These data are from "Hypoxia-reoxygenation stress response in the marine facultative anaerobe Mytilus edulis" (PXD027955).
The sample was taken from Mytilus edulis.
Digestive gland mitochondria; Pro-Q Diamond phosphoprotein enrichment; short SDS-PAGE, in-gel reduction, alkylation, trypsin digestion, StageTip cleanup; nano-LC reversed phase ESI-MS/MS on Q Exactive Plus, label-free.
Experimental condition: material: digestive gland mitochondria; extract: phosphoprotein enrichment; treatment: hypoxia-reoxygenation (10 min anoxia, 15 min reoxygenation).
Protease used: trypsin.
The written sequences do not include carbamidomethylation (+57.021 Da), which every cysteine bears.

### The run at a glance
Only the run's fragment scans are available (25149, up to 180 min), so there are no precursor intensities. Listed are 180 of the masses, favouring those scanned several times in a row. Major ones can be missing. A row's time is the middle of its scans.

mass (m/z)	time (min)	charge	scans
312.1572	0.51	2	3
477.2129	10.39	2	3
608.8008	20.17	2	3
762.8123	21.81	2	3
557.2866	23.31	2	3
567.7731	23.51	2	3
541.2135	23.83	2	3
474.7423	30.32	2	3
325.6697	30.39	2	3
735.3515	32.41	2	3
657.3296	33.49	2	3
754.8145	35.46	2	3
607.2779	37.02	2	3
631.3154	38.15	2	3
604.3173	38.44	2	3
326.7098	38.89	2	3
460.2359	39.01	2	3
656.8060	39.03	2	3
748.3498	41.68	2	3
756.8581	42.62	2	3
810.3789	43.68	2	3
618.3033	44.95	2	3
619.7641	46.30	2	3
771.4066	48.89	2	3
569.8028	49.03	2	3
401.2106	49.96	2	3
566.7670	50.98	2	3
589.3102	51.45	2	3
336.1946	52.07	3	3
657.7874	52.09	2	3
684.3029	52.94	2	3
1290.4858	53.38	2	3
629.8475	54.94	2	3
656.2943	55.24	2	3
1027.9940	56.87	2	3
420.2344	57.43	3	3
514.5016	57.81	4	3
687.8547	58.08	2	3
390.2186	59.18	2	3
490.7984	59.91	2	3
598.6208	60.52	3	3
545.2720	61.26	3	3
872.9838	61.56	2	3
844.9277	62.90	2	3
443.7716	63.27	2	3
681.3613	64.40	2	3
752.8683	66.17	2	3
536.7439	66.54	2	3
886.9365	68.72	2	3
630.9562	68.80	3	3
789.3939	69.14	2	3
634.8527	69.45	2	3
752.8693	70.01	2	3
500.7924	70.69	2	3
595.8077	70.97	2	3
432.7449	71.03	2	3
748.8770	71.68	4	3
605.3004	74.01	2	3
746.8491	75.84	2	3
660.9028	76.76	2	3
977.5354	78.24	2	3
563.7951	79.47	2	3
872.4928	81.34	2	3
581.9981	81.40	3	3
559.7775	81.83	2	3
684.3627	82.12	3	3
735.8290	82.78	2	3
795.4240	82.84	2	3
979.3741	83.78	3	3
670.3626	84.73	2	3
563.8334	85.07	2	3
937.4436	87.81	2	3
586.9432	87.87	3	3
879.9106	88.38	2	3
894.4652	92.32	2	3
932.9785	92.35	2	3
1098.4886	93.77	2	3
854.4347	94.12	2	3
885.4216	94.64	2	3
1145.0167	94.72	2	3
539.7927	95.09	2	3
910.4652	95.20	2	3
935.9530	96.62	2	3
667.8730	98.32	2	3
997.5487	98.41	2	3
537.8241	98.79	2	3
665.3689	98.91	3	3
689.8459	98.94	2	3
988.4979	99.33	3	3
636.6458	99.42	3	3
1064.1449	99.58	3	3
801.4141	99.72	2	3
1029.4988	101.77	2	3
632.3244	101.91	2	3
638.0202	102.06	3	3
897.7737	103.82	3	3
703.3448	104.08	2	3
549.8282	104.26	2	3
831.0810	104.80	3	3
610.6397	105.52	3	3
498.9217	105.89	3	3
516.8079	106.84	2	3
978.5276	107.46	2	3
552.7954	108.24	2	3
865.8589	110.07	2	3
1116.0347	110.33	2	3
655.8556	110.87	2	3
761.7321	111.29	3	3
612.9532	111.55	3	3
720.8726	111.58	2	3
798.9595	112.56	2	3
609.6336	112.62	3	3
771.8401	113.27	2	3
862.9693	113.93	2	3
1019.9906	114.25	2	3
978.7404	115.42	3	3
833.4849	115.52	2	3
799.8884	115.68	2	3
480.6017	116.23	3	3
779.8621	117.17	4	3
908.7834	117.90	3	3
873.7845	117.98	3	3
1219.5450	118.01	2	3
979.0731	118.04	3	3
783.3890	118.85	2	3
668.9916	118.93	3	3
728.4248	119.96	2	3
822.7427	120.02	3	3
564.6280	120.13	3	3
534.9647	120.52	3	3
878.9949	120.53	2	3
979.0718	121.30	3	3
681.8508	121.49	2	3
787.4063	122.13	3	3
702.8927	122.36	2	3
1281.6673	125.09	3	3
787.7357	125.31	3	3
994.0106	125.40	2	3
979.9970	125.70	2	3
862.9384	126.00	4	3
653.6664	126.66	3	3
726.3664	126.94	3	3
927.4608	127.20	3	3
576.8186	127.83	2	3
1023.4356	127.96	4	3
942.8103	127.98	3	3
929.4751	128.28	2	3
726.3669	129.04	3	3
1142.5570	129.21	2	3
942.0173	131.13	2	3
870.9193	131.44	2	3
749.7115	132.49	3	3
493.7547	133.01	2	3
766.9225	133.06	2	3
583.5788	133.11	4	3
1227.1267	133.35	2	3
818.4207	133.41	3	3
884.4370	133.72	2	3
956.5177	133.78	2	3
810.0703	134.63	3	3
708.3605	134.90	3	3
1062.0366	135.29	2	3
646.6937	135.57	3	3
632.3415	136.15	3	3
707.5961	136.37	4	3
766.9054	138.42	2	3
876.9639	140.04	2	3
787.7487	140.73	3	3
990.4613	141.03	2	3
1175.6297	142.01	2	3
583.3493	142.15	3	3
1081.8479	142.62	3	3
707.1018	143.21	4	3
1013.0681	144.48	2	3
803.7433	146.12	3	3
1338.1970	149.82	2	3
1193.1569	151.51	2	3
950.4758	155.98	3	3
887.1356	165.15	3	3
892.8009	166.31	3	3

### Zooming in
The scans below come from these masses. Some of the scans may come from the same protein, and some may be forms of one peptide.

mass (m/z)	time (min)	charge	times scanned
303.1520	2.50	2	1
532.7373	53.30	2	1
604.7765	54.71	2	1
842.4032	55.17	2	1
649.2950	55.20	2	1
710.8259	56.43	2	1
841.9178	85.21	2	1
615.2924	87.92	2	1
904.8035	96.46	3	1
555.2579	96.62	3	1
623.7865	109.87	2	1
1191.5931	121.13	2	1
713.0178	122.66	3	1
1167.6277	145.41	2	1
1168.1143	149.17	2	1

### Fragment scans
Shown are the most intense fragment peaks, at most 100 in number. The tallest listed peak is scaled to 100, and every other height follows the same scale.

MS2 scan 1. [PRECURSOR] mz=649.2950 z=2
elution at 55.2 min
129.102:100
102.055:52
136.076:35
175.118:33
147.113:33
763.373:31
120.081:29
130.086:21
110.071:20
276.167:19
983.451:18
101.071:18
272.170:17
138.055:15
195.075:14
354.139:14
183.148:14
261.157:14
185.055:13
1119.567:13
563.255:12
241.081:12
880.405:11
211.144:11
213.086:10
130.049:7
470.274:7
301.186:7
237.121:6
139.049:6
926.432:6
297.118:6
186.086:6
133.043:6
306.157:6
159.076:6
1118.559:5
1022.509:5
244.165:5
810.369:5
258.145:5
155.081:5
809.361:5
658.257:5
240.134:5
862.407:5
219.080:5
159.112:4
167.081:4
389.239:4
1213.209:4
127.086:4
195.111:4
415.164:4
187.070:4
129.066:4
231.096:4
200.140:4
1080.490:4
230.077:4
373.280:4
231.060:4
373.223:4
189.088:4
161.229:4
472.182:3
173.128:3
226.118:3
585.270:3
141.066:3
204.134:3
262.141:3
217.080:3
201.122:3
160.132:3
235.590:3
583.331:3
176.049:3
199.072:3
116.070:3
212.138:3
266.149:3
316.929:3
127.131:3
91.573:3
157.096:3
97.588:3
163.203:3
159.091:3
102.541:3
Peak labels:
101.071 imm Q
102.055 a1
136.076 imm Y
159.076 a2
175.118 y1
187.070 b2
240.134 int. ISG-H2O
258.145 int. ISG
297.118 b3-H2O
306.157 y2
354.139 b4-H2O
563.255 y5
763.373 y7
926.432 y8
983.451 y9
First choice: EGQGYISGAEMR (99%)
From: MYL6 (MEDL_20432, A0A8S3RD45)

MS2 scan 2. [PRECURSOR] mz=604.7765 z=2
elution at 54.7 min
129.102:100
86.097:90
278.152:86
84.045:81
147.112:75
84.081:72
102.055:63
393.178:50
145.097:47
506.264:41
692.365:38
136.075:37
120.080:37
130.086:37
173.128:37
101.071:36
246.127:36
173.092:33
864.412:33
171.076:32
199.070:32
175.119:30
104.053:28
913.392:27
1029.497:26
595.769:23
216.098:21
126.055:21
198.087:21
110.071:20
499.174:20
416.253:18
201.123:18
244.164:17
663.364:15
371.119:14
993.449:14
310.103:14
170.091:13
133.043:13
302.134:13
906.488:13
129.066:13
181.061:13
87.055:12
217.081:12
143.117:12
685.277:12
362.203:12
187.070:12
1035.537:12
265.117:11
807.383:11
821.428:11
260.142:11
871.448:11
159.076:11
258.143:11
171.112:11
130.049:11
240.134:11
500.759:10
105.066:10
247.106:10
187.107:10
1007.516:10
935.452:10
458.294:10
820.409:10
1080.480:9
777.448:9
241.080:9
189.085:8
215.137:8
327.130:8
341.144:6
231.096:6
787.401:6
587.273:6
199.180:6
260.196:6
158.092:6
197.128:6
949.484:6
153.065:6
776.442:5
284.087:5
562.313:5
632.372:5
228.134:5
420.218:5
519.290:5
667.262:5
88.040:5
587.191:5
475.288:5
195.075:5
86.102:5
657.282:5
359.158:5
Peak labels:
84.045 imm E-H2O
84.081 imm K-NH3
86.097 imm L/I
88.040 imm D
101.071 a1
102.055 imm E
104.053 imm M
129.102 y1-H2O
130.086 y1-NH3
147.112 y1
198.087 b2-H2O
199.070 b2-NH3
216.098 b2
260.142 y2-H2O
278.152 y2
302.134 int. DSV
327.130 b3-H2O
393.178 y3
499.174 b5-H2O
506.264 y4
587.191 b6-NH3
595.769 precursor-H2O++
685.277 b7-H2O
692.365 y6
807.383 y7
864.412 y8
913.392 b9-H2O
993.449 y9
1080.480 y10
First choice: QSEGDSVIDMK (99%)
From: CYP3A (MEDL_63095, A0A8S3V4T9)

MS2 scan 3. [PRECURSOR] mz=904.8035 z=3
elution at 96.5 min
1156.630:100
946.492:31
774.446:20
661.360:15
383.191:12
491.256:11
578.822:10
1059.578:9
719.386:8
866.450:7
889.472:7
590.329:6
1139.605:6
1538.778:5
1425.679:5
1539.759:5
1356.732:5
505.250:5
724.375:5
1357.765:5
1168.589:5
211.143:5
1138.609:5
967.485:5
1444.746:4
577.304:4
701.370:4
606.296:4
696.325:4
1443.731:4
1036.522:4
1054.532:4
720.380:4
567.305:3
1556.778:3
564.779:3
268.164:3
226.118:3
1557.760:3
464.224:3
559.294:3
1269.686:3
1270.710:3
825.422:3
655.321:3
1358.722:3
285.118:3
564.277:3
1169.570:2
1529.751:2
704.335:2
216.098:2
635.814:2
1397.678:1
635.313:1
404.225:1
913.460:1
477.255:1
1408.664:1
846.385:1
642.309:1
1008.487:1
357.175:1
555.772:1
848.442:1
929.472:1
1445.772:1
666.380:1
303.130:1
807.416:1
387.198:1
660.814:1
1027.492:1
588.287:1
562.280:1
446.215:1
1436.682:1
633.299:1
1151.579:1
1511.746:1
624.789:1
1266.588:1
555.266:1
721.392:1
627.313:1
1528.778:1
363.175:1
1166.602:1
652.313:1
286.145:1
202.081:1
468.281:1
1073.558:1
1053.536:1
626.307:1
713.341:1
Peak labels:
202.081 int. SN
211.143 int. LP
216.098 int. NT
226.118 int. PQ
268.164 int. PIG
285.118 int. TSN-H2O
303.130 int. TSN
357.175 int. GDIA
363.175 int. PQH
383.191 int. PIGD
387.198 y3-NH3
404.225 y3
464.224 int. PQHT
477.255 a5
491.256 y4
505.250 b5
578.822 y11++
588.287 b6-H2O
590.329 y5
606.296 b6
626.307 b12-H2O++
635.313 b12++
635.814 b12++ 13C
661.360 y6
701.370 b7-H2O
713.341 b14-H2O++
719.386 b7
724.375 int. PQHTIF
774.446 y7
848.442 b8-H2O
866.450 b8
889.472 y8
929.472 y9-NH3
946.492 y9
1036.522 b10-H2O
1053.536 b21-NH3++
1054.532 b10
1059.578 y10
1138.609 y11-H2O
1139.605 y11-NH3
1156.630 y11
1356.732 y13
1425.679 b14-H2O
1528.778 a15
1539.759 b15-NH3
1556.778 b15
First choice: AAPQHTIFTSNTSSLPIGDIAVSTQR (99%)
From: Hydroxyacyl-coenzyme A dehydrogenase, mitochondrial (MEDL_21979, A0A8S3RLD3)

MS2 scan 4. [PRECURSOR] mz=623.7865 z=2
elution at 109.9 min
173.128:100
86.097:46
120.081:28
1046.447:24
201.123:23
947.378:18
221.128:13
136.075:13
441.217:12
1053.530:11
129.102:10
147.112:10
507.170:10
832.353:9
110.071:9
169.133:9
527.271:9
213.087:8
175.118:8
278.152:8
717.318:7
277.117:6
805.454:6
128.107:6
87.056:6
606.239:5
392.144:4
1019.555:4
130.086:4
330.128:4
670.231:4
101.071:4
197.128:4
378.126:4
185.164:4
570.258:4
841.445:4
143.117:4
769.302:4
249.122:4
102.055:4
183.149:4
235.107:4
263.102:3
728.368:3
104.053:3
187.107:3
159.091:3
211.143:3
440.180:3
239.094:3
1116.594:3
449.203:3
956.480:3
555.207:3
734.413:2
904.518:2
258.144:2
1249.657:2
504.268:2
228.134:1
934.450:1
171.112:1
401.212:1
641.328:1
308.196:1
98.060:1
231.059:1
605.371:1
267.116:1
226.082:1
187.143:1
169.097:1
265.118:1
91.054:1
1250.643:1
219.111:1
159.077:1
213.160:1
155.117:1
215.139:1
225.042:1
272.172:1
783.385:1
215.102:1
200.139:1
Peak labels:
86.097 imm L/I
102.055 imm E
104.053 imm M
120.081 imm F
129.102 y1-H2O
130.086 y1-NH3
136.075 imm Y
147.112 y1
173.128 a2
185.164 int. IV-CO
187.107 int. VD-CO
201.123 b2
213.160 int. IV
215.102 int. VD
231.059 int. DD
235.107 int. DF-CO
249.122 int. FE-CO
263.102 int. DF
277.117 int. FE
278.152 y2
330.128 int. VDD
378.126 int. DDF
392.144 int. DFE
440.180 int. FEY
441.217 y3
507.170 int. DDFE
555.207 int. DFEY
570.258 y4
832.353 y6
947.378 y7
1046.447 y8
First choice: SIVDDFEYMK (99%)
From: TMED10 (MEDL_6858, A0A8S3QAN6)

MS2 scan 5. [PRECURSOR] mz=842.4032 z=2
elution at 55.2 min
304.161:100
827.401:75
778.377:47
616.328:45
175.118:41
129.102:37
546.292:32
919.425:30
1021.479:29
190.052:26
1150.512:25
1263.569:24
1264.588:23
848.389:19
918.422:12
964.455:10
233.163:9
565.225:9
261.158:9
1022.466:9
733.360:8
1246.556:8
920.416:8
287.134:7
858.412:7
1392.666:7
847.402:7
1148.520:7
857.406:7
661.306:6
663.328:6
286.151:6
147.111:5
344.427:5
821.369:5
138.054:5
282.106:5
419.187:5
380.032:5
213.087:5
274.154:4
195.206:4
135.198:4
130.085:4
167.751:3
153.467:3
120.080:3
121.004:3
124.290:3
Peak labels:
120.080 imm F
175.118 y1
274.154 b2-H2O
663.328 b5
827.401 y7
857.406 b7
858.412 b7 13C
964.455 y8
1021.479 y9
1150.512 y10
1264.588 b10
First choice: KYELEGHPYFSSAR (90%)
From: E6.4.1.4B (MEDL_6467, A0A8S3QBH6)

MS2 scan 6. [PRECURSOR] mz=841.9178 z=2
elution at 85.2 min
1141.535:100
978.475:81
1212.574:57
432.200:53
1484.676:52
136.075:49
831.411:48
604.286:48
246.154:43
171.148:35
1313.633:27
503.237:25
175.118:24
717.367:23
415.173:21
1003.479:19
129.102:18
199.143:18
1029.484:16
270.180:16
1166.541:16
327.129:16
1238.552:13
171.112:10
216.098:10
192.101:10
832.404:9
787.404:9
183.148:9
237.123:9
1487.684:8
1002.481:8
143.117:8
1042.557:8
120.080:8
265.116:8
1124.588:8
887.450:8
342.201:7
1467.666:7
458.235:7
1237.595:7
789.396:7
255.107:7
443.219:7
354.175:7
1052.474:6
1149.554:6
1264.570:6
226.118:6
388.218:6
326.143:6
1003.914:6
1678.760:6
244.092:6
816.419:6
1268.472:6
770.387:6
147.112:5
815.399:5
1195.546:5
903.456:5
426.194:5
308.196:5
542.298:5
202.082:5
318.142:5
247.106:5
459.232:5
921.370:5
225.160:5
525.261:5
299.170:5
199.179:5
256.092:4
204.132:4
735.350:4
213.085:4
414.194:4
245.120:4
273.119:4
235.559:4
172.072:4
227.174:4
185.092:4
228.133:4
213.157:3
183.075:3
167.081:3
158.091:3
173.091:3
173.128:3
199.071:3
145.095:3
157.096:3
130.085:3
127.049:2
Peak labels:
120.080 imm F
129.102 int. VG-CO
136.075 imm Y
145.095 int. TA-CO
157.096 int. VG
158.091 y1-NH3
171.148 a2
172.072 int. GN
173.091 int. TA
175.118 y1
199.143 b2
216.098 int. NT
228.133 int. NI
255.107 int. GNT-H2O
273.119 int. GNT
415.173 y3-NH3
432.200 y3
503.237 y4
525.261 b6-NH3
604.286 y5
717.367 y6
831.411 y7
978.475 y8
1141.535 y9
1195.546 y10-NH3
1212.574 y10
1313.633 y11
1467.666 y13-NH3
1484.676 y13
First choice: VVGNTAYFNITAPCR (99%)
From: KY-like immunoglobulin-like domain-containing protein (MEDL_2362, A0A8S3PSQ7)

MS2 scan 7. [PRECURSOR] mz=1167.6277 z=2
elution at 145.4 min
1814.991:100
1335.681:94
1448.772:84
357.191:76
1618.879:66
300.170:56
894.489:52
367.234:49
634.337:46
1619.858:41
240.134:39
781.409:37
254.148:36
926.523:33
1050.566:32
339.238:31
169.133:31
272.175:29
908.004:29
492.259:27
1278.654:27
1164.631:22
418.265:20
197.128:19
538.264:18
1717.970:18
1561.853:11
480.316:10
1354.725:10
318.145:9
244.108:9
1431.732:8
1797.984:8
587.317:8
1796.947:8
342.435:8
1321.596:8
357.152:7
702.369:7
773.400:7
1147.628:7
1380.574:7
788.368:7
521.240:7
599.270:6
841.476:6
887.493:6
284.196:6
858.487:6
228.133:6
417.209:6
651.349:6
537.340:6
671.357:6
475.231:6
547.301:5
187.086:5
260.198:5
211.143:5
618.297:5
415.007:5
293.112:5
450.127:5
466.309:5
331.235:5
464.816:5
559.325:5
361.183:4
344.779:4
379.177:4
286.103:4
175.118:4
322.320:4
Peak labels:
169.133 int. PV-CO
197.128 int. PV
244.108 int. WG
254.148 int. PVG
260.198 y2
272.175 a2
284.196 int. GIL
300.170 b2
318.145 int. GYP
331.235 y3
357.191 b3
367.234 int. PVGI
418.265 y4
480.316 int. PVGIL
537.340 int. PVGILG
547.301 y5
634.337 y6
773.400 b7
781.409 y7
894.489 y8
908.004 y18++
1050.566 y10
1164.631 y11
1278.654 y12
1335.681 y13
1431.732 y14-NH3
1448.772 y14
1561.853 y15
1618.879 y16
1717.970 y17
1797.984 y18-NH3
1814.991 y18
First choice: LWGYPVGILGNNGVLFSESALK (99%)
From: E6.4.1.4B (MEDL_6467, A0A8S3QBH6)

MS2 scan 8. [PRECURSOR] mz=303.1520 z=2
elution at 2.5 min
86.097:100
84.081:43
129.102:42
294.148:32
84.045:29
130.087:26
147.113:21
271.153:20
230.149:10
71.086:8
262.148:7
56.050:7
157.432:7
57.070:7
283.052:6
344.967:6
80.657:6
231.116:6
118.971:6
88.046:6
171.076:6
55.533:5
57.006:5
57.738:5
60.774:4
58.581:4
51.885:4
Peak labels: no assignments
First choice: unknown

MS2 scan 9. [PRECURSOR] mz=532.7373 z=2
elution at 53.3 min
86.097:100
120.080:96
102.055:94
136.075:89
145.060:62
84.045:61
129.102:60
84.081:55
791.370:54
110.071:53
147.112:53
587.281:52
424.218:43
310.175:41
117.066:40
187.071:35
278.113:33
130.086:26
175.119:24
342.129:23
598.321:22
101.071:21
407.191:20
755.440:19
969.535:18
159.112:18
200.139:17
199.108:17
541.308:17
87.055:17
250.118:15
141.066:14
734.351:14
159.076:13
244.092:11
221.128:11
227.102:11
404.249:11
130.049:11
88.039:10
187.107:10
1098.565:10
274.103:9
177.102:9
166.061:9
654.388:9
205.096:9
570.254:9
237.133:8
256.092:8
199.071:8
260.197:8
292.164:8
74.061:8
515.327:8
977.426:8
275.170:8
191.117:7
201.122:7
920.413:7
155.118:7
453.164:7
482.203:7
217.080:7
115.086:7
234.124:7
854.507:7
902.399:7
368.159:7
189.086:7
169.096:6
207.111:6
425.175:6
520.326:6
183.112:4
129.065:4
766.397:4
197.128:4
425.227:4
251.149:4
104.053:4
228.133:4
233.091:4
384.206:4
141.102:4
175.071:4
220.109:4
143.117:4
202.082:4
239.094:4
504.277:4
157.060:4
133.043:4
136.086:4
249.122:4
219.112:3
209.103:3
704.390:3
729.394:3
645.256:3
Peak labels:
84.045 imm E-H2O
84.081 imm K-NH3
87.055 imm N
102.055 imm E
117.066 a2
120.080 imm F
129.102 y1-H2O
130.086 y1-NH3
136.075 imm Y
145.060 b2
147.112 y1
244.092 int. GEG
256.092 b3-H2O
274.103 b3
292.164 y2-H2O
310.175 y2
368.159 int. GFY
407.191 y3-NH3
424.218 y3
482.203 int. GFYN
570.254 y4-NH3
587.281 y4
734.351 y5
791.370 y6
902.399 y7-H2O
920.413 y7
977.426 y8
First choice: SGEGFYNYK (99%)
From: Hydroxyacyl-coenzyme A dehydrogenase, mitochondrial (MEDL_21979, A0A8S3RLD3)
Probable co-eluting peptide: VSSEPEDVTIHSGLK (3+), giving b2 187.107, y2 260.197, y4 404.249, y5 541.308, y6 654.388, y7 755.440, y8 854.507, y9 969.535

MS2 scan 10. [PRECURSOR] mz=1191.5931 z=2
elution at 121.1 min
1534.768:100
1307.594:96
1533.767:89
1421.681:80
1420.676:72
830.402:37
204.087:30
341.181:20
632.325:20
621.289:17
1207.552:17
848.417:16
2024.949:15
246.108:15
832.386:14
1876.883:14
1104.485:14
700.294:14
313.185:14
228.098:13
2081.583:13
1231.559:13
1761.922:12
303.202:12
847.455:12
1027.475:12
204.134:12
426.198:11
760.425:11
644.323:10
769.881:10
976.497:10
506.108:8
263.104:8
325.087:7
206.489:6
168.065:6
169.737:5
Peak labels: no assignments
First choice: none found
A peptide near this m/z would explain some peaks: SGTIFDNILITDDESKAEEVGK (2+), giving y2 204.134, b3 246.108, y3 303.202, b6 621.289, y6 632.325, y7 760.425, y8 847.455, b8 848.417, y9 976.497, y12 1307.594, y13 1420.676, y14 1533.767

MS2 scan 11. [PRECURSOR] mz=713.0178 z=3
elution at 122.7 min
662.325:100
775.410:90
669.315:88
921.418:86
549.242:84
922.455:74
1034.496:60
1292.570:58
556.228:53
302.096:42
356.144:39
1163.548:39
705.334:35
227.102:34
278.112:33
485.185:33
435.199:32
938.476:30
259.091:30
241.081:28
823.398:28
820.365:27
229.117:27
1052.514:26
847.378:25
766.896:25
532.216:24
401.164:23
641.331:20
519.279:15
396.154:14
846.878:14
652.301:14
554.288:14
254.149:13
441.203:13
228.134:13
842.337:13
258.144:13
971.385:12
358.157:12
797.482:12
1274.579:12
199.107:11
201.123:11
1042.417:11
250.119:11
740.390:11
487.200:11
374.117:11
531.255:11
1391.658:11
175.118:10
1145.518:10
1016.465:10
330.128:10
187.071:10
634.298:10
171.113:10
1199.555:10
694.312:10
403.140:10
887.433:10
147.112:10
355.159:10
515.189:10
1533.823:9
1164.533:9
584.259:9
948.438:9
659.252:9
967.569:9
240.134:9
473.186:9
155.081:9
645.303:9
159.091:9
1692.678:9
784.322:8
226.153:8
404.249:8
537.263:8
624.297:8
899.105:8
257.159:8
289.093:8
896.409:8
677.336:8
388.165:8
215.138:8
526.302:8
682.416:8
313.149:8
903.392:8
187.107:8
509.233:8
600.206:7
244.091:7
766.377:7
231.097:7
Peak labels:
147.112 y1
254.149 int. PGV
257.159 y2-H2O
258.144 y2-NH3
313.149 int. PSQ
388.165 int. INC
403.140 int. NCQ
435.199 y3
441.203 int. PSQQ
531.255 int. PGVYN
532.216 y4-NH3
549.242 y4
554.288 int. PSQQL
556.228 b5
645.303 y5-NH3
662.325 y5
669.315 b6
694.312 int. PGVYNY
766.377 b7
775.410 y6
823.398 b8
922.455 b9
938.476 y7
1052.514 y8
1199.555 b11
First choice: DPSQQLPGVYNYLINCQK (99%)
From: KY-like immunoglobulin-like domain-containing protein (MEDL_2362, A0A8S3PSQ7)

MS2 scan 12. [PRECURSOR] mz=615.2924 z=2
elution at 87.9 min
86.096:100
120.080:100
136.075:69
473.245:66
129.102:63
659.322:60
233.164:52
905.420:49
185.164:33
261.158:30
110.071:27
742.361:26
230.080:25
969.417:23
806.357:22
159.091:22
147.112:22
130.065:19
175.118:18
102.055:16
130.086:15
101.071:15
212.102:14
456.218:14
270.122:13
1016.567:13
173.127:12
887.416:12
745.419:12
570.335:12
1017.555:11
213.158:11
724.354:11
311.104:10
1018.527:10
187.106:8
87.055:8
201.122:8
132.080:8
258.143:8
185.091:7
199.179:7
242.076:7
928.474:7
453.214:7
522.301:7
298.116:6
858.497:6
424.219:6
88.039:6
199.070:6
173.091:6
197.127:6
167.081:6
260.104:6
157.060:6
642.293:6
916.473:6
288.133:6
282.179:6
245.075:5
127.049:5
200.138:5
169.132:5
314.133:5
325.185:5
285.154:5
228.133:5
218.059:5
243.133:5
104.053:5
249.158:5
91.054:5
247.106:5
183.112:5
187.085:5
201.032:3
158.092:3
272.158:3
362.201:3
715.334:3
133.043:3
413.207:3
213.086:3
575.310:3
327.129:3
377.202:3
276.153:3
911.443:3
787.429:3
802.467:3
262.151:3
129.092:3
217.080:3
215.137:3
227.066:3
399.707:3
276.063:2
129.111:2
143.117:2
Peak labels:
86.096 imm L/I
87.055 imm N
104.053 imm M
120.080 imm F
129.111 imm R
136.075 imm Y
158.092 y1-NH3
159.091 imm W
175.118 y1
212.102 int. PN
233.164 a2
261.158 b2
262.151 y2
311.104 int. YM(+15.99)
424.219 b3
456.218 y4-NH3
473.245 y4
642.293 y5-NH3
659.322 y5
742.361 y6-CH4SO
806.357 y6
905.420 y7-CH4SO
969.417 y7
First choice: FLYM(+15.99)WPNSR (99%)
From: E6.4.1.4B (MEDL_6467, A0A8S3QBH6)

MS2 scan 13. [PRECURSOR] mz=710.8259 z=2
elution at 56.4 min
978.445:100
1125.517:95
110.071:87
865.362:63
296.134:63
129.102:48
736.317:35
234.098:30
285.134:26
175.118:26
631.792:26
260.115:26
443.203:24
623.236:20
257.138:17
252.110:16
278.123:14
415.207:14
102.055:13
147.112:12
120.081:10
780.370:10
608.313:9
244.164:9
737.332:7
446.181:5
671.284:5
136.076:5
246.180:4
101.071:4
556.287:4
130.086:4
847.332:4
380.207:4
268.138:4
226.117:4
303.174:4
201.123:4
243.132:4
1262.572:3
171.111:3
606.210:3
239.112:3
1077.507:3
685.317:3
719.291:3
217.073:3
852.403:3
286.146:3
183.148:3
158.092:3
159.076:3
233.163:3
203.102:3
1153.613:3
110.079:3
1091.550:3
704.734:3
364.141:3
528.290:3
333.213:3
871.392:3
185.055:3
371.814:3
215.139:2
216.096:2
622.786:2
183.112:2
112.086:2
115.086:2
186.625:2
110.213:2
Peak labels:
101.071 imm Q
102.055 imm E
110.071 imm H
112.086 imm R-NH3
120.081 imm F
158.092 y1-NH3
159.076 b2
175.118 y1
215.139 int. IE-CO
239.112 int. TH
243.132 int. IE
257.138 int. HF-CO
268.138 a3
278.123 b3-H2O
285.134 int. HF
286.146 y2-NH3
296.134 b3
303.174 y2
415.207 a4
443.203 b4
446.181 y3-NH3
528.290 a5
556.287 b5
606.210 y4-NH3
622.786 y9-H2O++
623.236 y4
631.792 y9++
719.291 y5-NH3
736.317 y5
865.362 y6
978.445 y7
1125.517 y8
1262.572 y9
First choice: GTHFIELCCQR (99%)
From: a variant or close relative of E6.4.1.4B (MEDL_6467, A0A8S3QBH6)

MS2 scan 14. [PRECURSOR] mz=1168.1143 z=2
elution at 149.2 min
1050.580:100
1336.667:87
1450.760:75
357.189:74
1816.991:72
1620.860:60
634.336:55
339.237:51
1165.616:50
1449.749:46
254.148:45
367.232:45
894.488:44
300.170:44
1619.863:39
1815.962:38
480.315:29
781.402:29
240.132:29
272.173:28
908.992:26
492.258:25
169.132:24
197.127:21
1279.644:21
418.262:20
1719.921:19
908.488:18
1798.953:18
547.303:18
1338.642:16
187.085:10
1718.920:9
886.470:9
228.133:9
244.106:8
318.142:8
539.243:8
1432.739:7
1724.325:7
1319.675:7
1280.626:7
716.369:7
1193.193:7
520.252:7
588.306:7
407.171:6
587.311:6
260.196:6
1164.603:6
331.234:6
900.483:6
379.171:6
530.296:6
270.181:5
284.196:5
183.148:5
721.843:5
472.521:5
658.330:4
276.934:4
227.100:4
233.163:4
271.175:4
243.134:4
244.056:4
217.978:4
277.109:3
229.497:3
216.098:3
Compared with scan 7, this peptide measures about 0.97 Da heavier. The peaks in common include that scan's y2, y3, y4, y5, y6, y7, y8 and y10. Shifted by that mass: scan 7's y11 to 1165.616, y12 to 1279.644, y13 to 1336.667, y14 to 1449.749, y16 to 1619.863.
Peak labels:
169.132 int. PV-CO
197.127 int. PV
244.106 int. WG
254.148 int. PVG
260.196 y2
270.181 int. VGI
272.173 a2
284.196 int. GIL
300.170 b2
318.142 int. GYP
331.234 y3
357.189 b3
367.232 int. PVGI
407.171 int. WGY
418.262 y4
480.315 int. PVGIL
492.258 a4
520.252 b4
547.303 y5
634.336 y6
716.369 b6
781.402 y7
886.470 b8
894.488 y8
908.488 y18++
908.992 y18++ 13C
1050.580 y10
1165.616 y11
1279.644 y12
1336.667 y13
1432.739 y14-NH3
1449.749 y14
1450.760 y14 13C
1619.863 y16
1620.860 y16 13C
1718.920 y17
1798.953 y18-NH3
1815.962 y18
First choice: LWGYPVGILGNN(+0.98)GVLFSESALK (95%)
From: E6.4.1.4B (MEDL_6467, A0A8S3QBH6)

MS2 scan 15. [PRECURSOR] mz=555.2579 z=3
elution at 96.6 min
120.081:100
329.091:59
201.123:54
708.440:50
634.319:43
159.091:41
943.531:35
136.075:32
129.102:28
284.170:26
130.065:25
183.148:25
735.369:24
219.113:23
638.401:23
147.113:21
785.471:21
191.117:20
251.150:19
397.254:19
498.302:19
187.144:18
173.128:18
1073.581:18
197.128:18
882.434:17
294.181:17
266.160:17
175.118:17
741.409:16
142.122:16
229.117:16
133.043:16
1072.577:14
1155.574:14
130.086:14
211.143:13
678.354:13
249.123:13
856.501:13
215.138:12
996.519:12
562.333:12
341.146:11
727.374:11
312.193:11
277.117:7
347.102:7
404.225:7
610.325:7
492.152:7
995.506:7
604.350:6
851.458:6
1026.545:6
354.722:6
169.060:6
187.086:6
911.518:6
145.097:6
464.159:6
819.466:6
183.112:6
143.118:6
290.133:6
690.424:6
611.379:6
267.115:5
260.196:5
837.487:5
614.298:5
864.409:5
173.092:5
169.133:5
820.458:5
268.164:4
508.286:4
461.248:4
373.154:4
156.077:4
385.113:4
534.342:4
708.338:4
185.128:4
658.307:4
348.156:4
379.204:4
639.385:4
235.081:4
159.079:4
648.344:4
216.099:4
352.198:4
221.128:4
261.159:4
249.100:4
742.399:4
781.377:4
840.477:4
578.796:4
Peak labels:
129.102 y1-H2O
130.086 y1-NH3
133.043 imm C(cam)
136.075 imm Y
147.113 y1
159.079 a2
159.091 imm W
169.060 b2-H2O
266.160 y2-H2O
284.170 y2
294.181 int. PLT-H2O
312.193 int. PLT
329.091 b3-H2O
347.102 b3
352.198 int. TLH
354.722 y6++
397.254 y3
492.152 b4-H2O
498.302 y4
562.333 int. PLTLH
611.379 y5
690.424 y6-H2O
708.440 y6
819.466 y7-H2O
820.458 y7-NH3
837.487 y7
First choice: EGCYMWEPLTLHK (99%)
From: KY-like immunoglobulin-like domain-containing protein (MEDL_2362, A0A8S3PSQ7)

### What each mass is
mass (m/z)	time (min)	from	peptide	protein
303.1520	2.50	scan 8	not assigned	-
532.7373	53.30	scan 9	SGEGFYNYK	Hydroxyacyl-coenzyme A dehydrogenase, mitochondrial (A0A8S3RLD3)
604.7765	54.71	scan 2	QSEGDSVIDMK	CYP3A (A0A8S3V4T9)
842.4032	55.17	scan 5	KYELEGHPYFSSAR	E6.4.1.4B (A0A8S3QBH6)
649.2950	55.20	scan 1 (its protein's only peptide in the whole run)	EGQGYISGAEMR	MYL6 (A0A8S3RD45) (rests on one peptide)
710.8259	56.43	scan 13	GTHFIELCCQR	a variant or close relative of E6.4.1.4B (A0A8S3QBH6)
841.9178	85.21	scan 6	VVGNTAYFNITAPCR	KY-like immunoglobulin-like domain-containing protein (A0A8S3PSQ7)
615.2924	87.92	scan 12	FLYM(+15.99)WPNSR	E6.4.1.4B (A0A8S3QBH6)
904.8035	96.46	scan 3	AAPQHTIFTSNTSSLPIGDIAVSTQR	Hydroxyacyl-coenzyme A dehydrogenase, mitochondrial (A0A8S3RLD3)
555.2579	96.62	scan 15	EGCYMWEPLTLHK	KY-like immunoglobulin-like domain-containing protein (A0A8S3PSQ7)
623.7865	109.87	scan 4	SIVDDFEYMK	TMED10 (A0A8S3QAN6)
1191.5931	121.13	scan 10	not assigned	-
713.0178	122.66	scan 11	DPSQQLPGVYNYLINCQK	KY-like immunoglobulin-like domain-containing protein (A0A8S3PSQ7)
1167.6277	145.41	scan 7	LWGYPVGILGNNGVLFSESALK	E6.4.1.4B (A0A8S3QBH6)
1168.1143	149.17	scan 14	LWGYPVGILGNN(+0.98)GVLFSESALK	E6.4.1.4B (A0A8S3QBH6)

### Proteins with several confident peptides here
- Scans 3 and 9: 2 peptides of Hydroxyacyl-coenzyme A dehydrogenase, mitochondrial (MEDL_21979, A0A8S3RLD3). These scans cover residues 132-157 and 301-309 of its 311 residues.
- Scans 5, 7, 12, 13 and 14: 4 peptides of E6.4.1.4B (MEDL_6467, A0A8S3QBH6) or of its close relatives.
- Scans 6, 11 and 15: 3 peptides of KY-like immunoglobulin-like domain-containing protein (MEDL_2362, A0A8S3PSQ7). These scans cover residues 138-152, 287-304 and 321-333 of its 408 residues.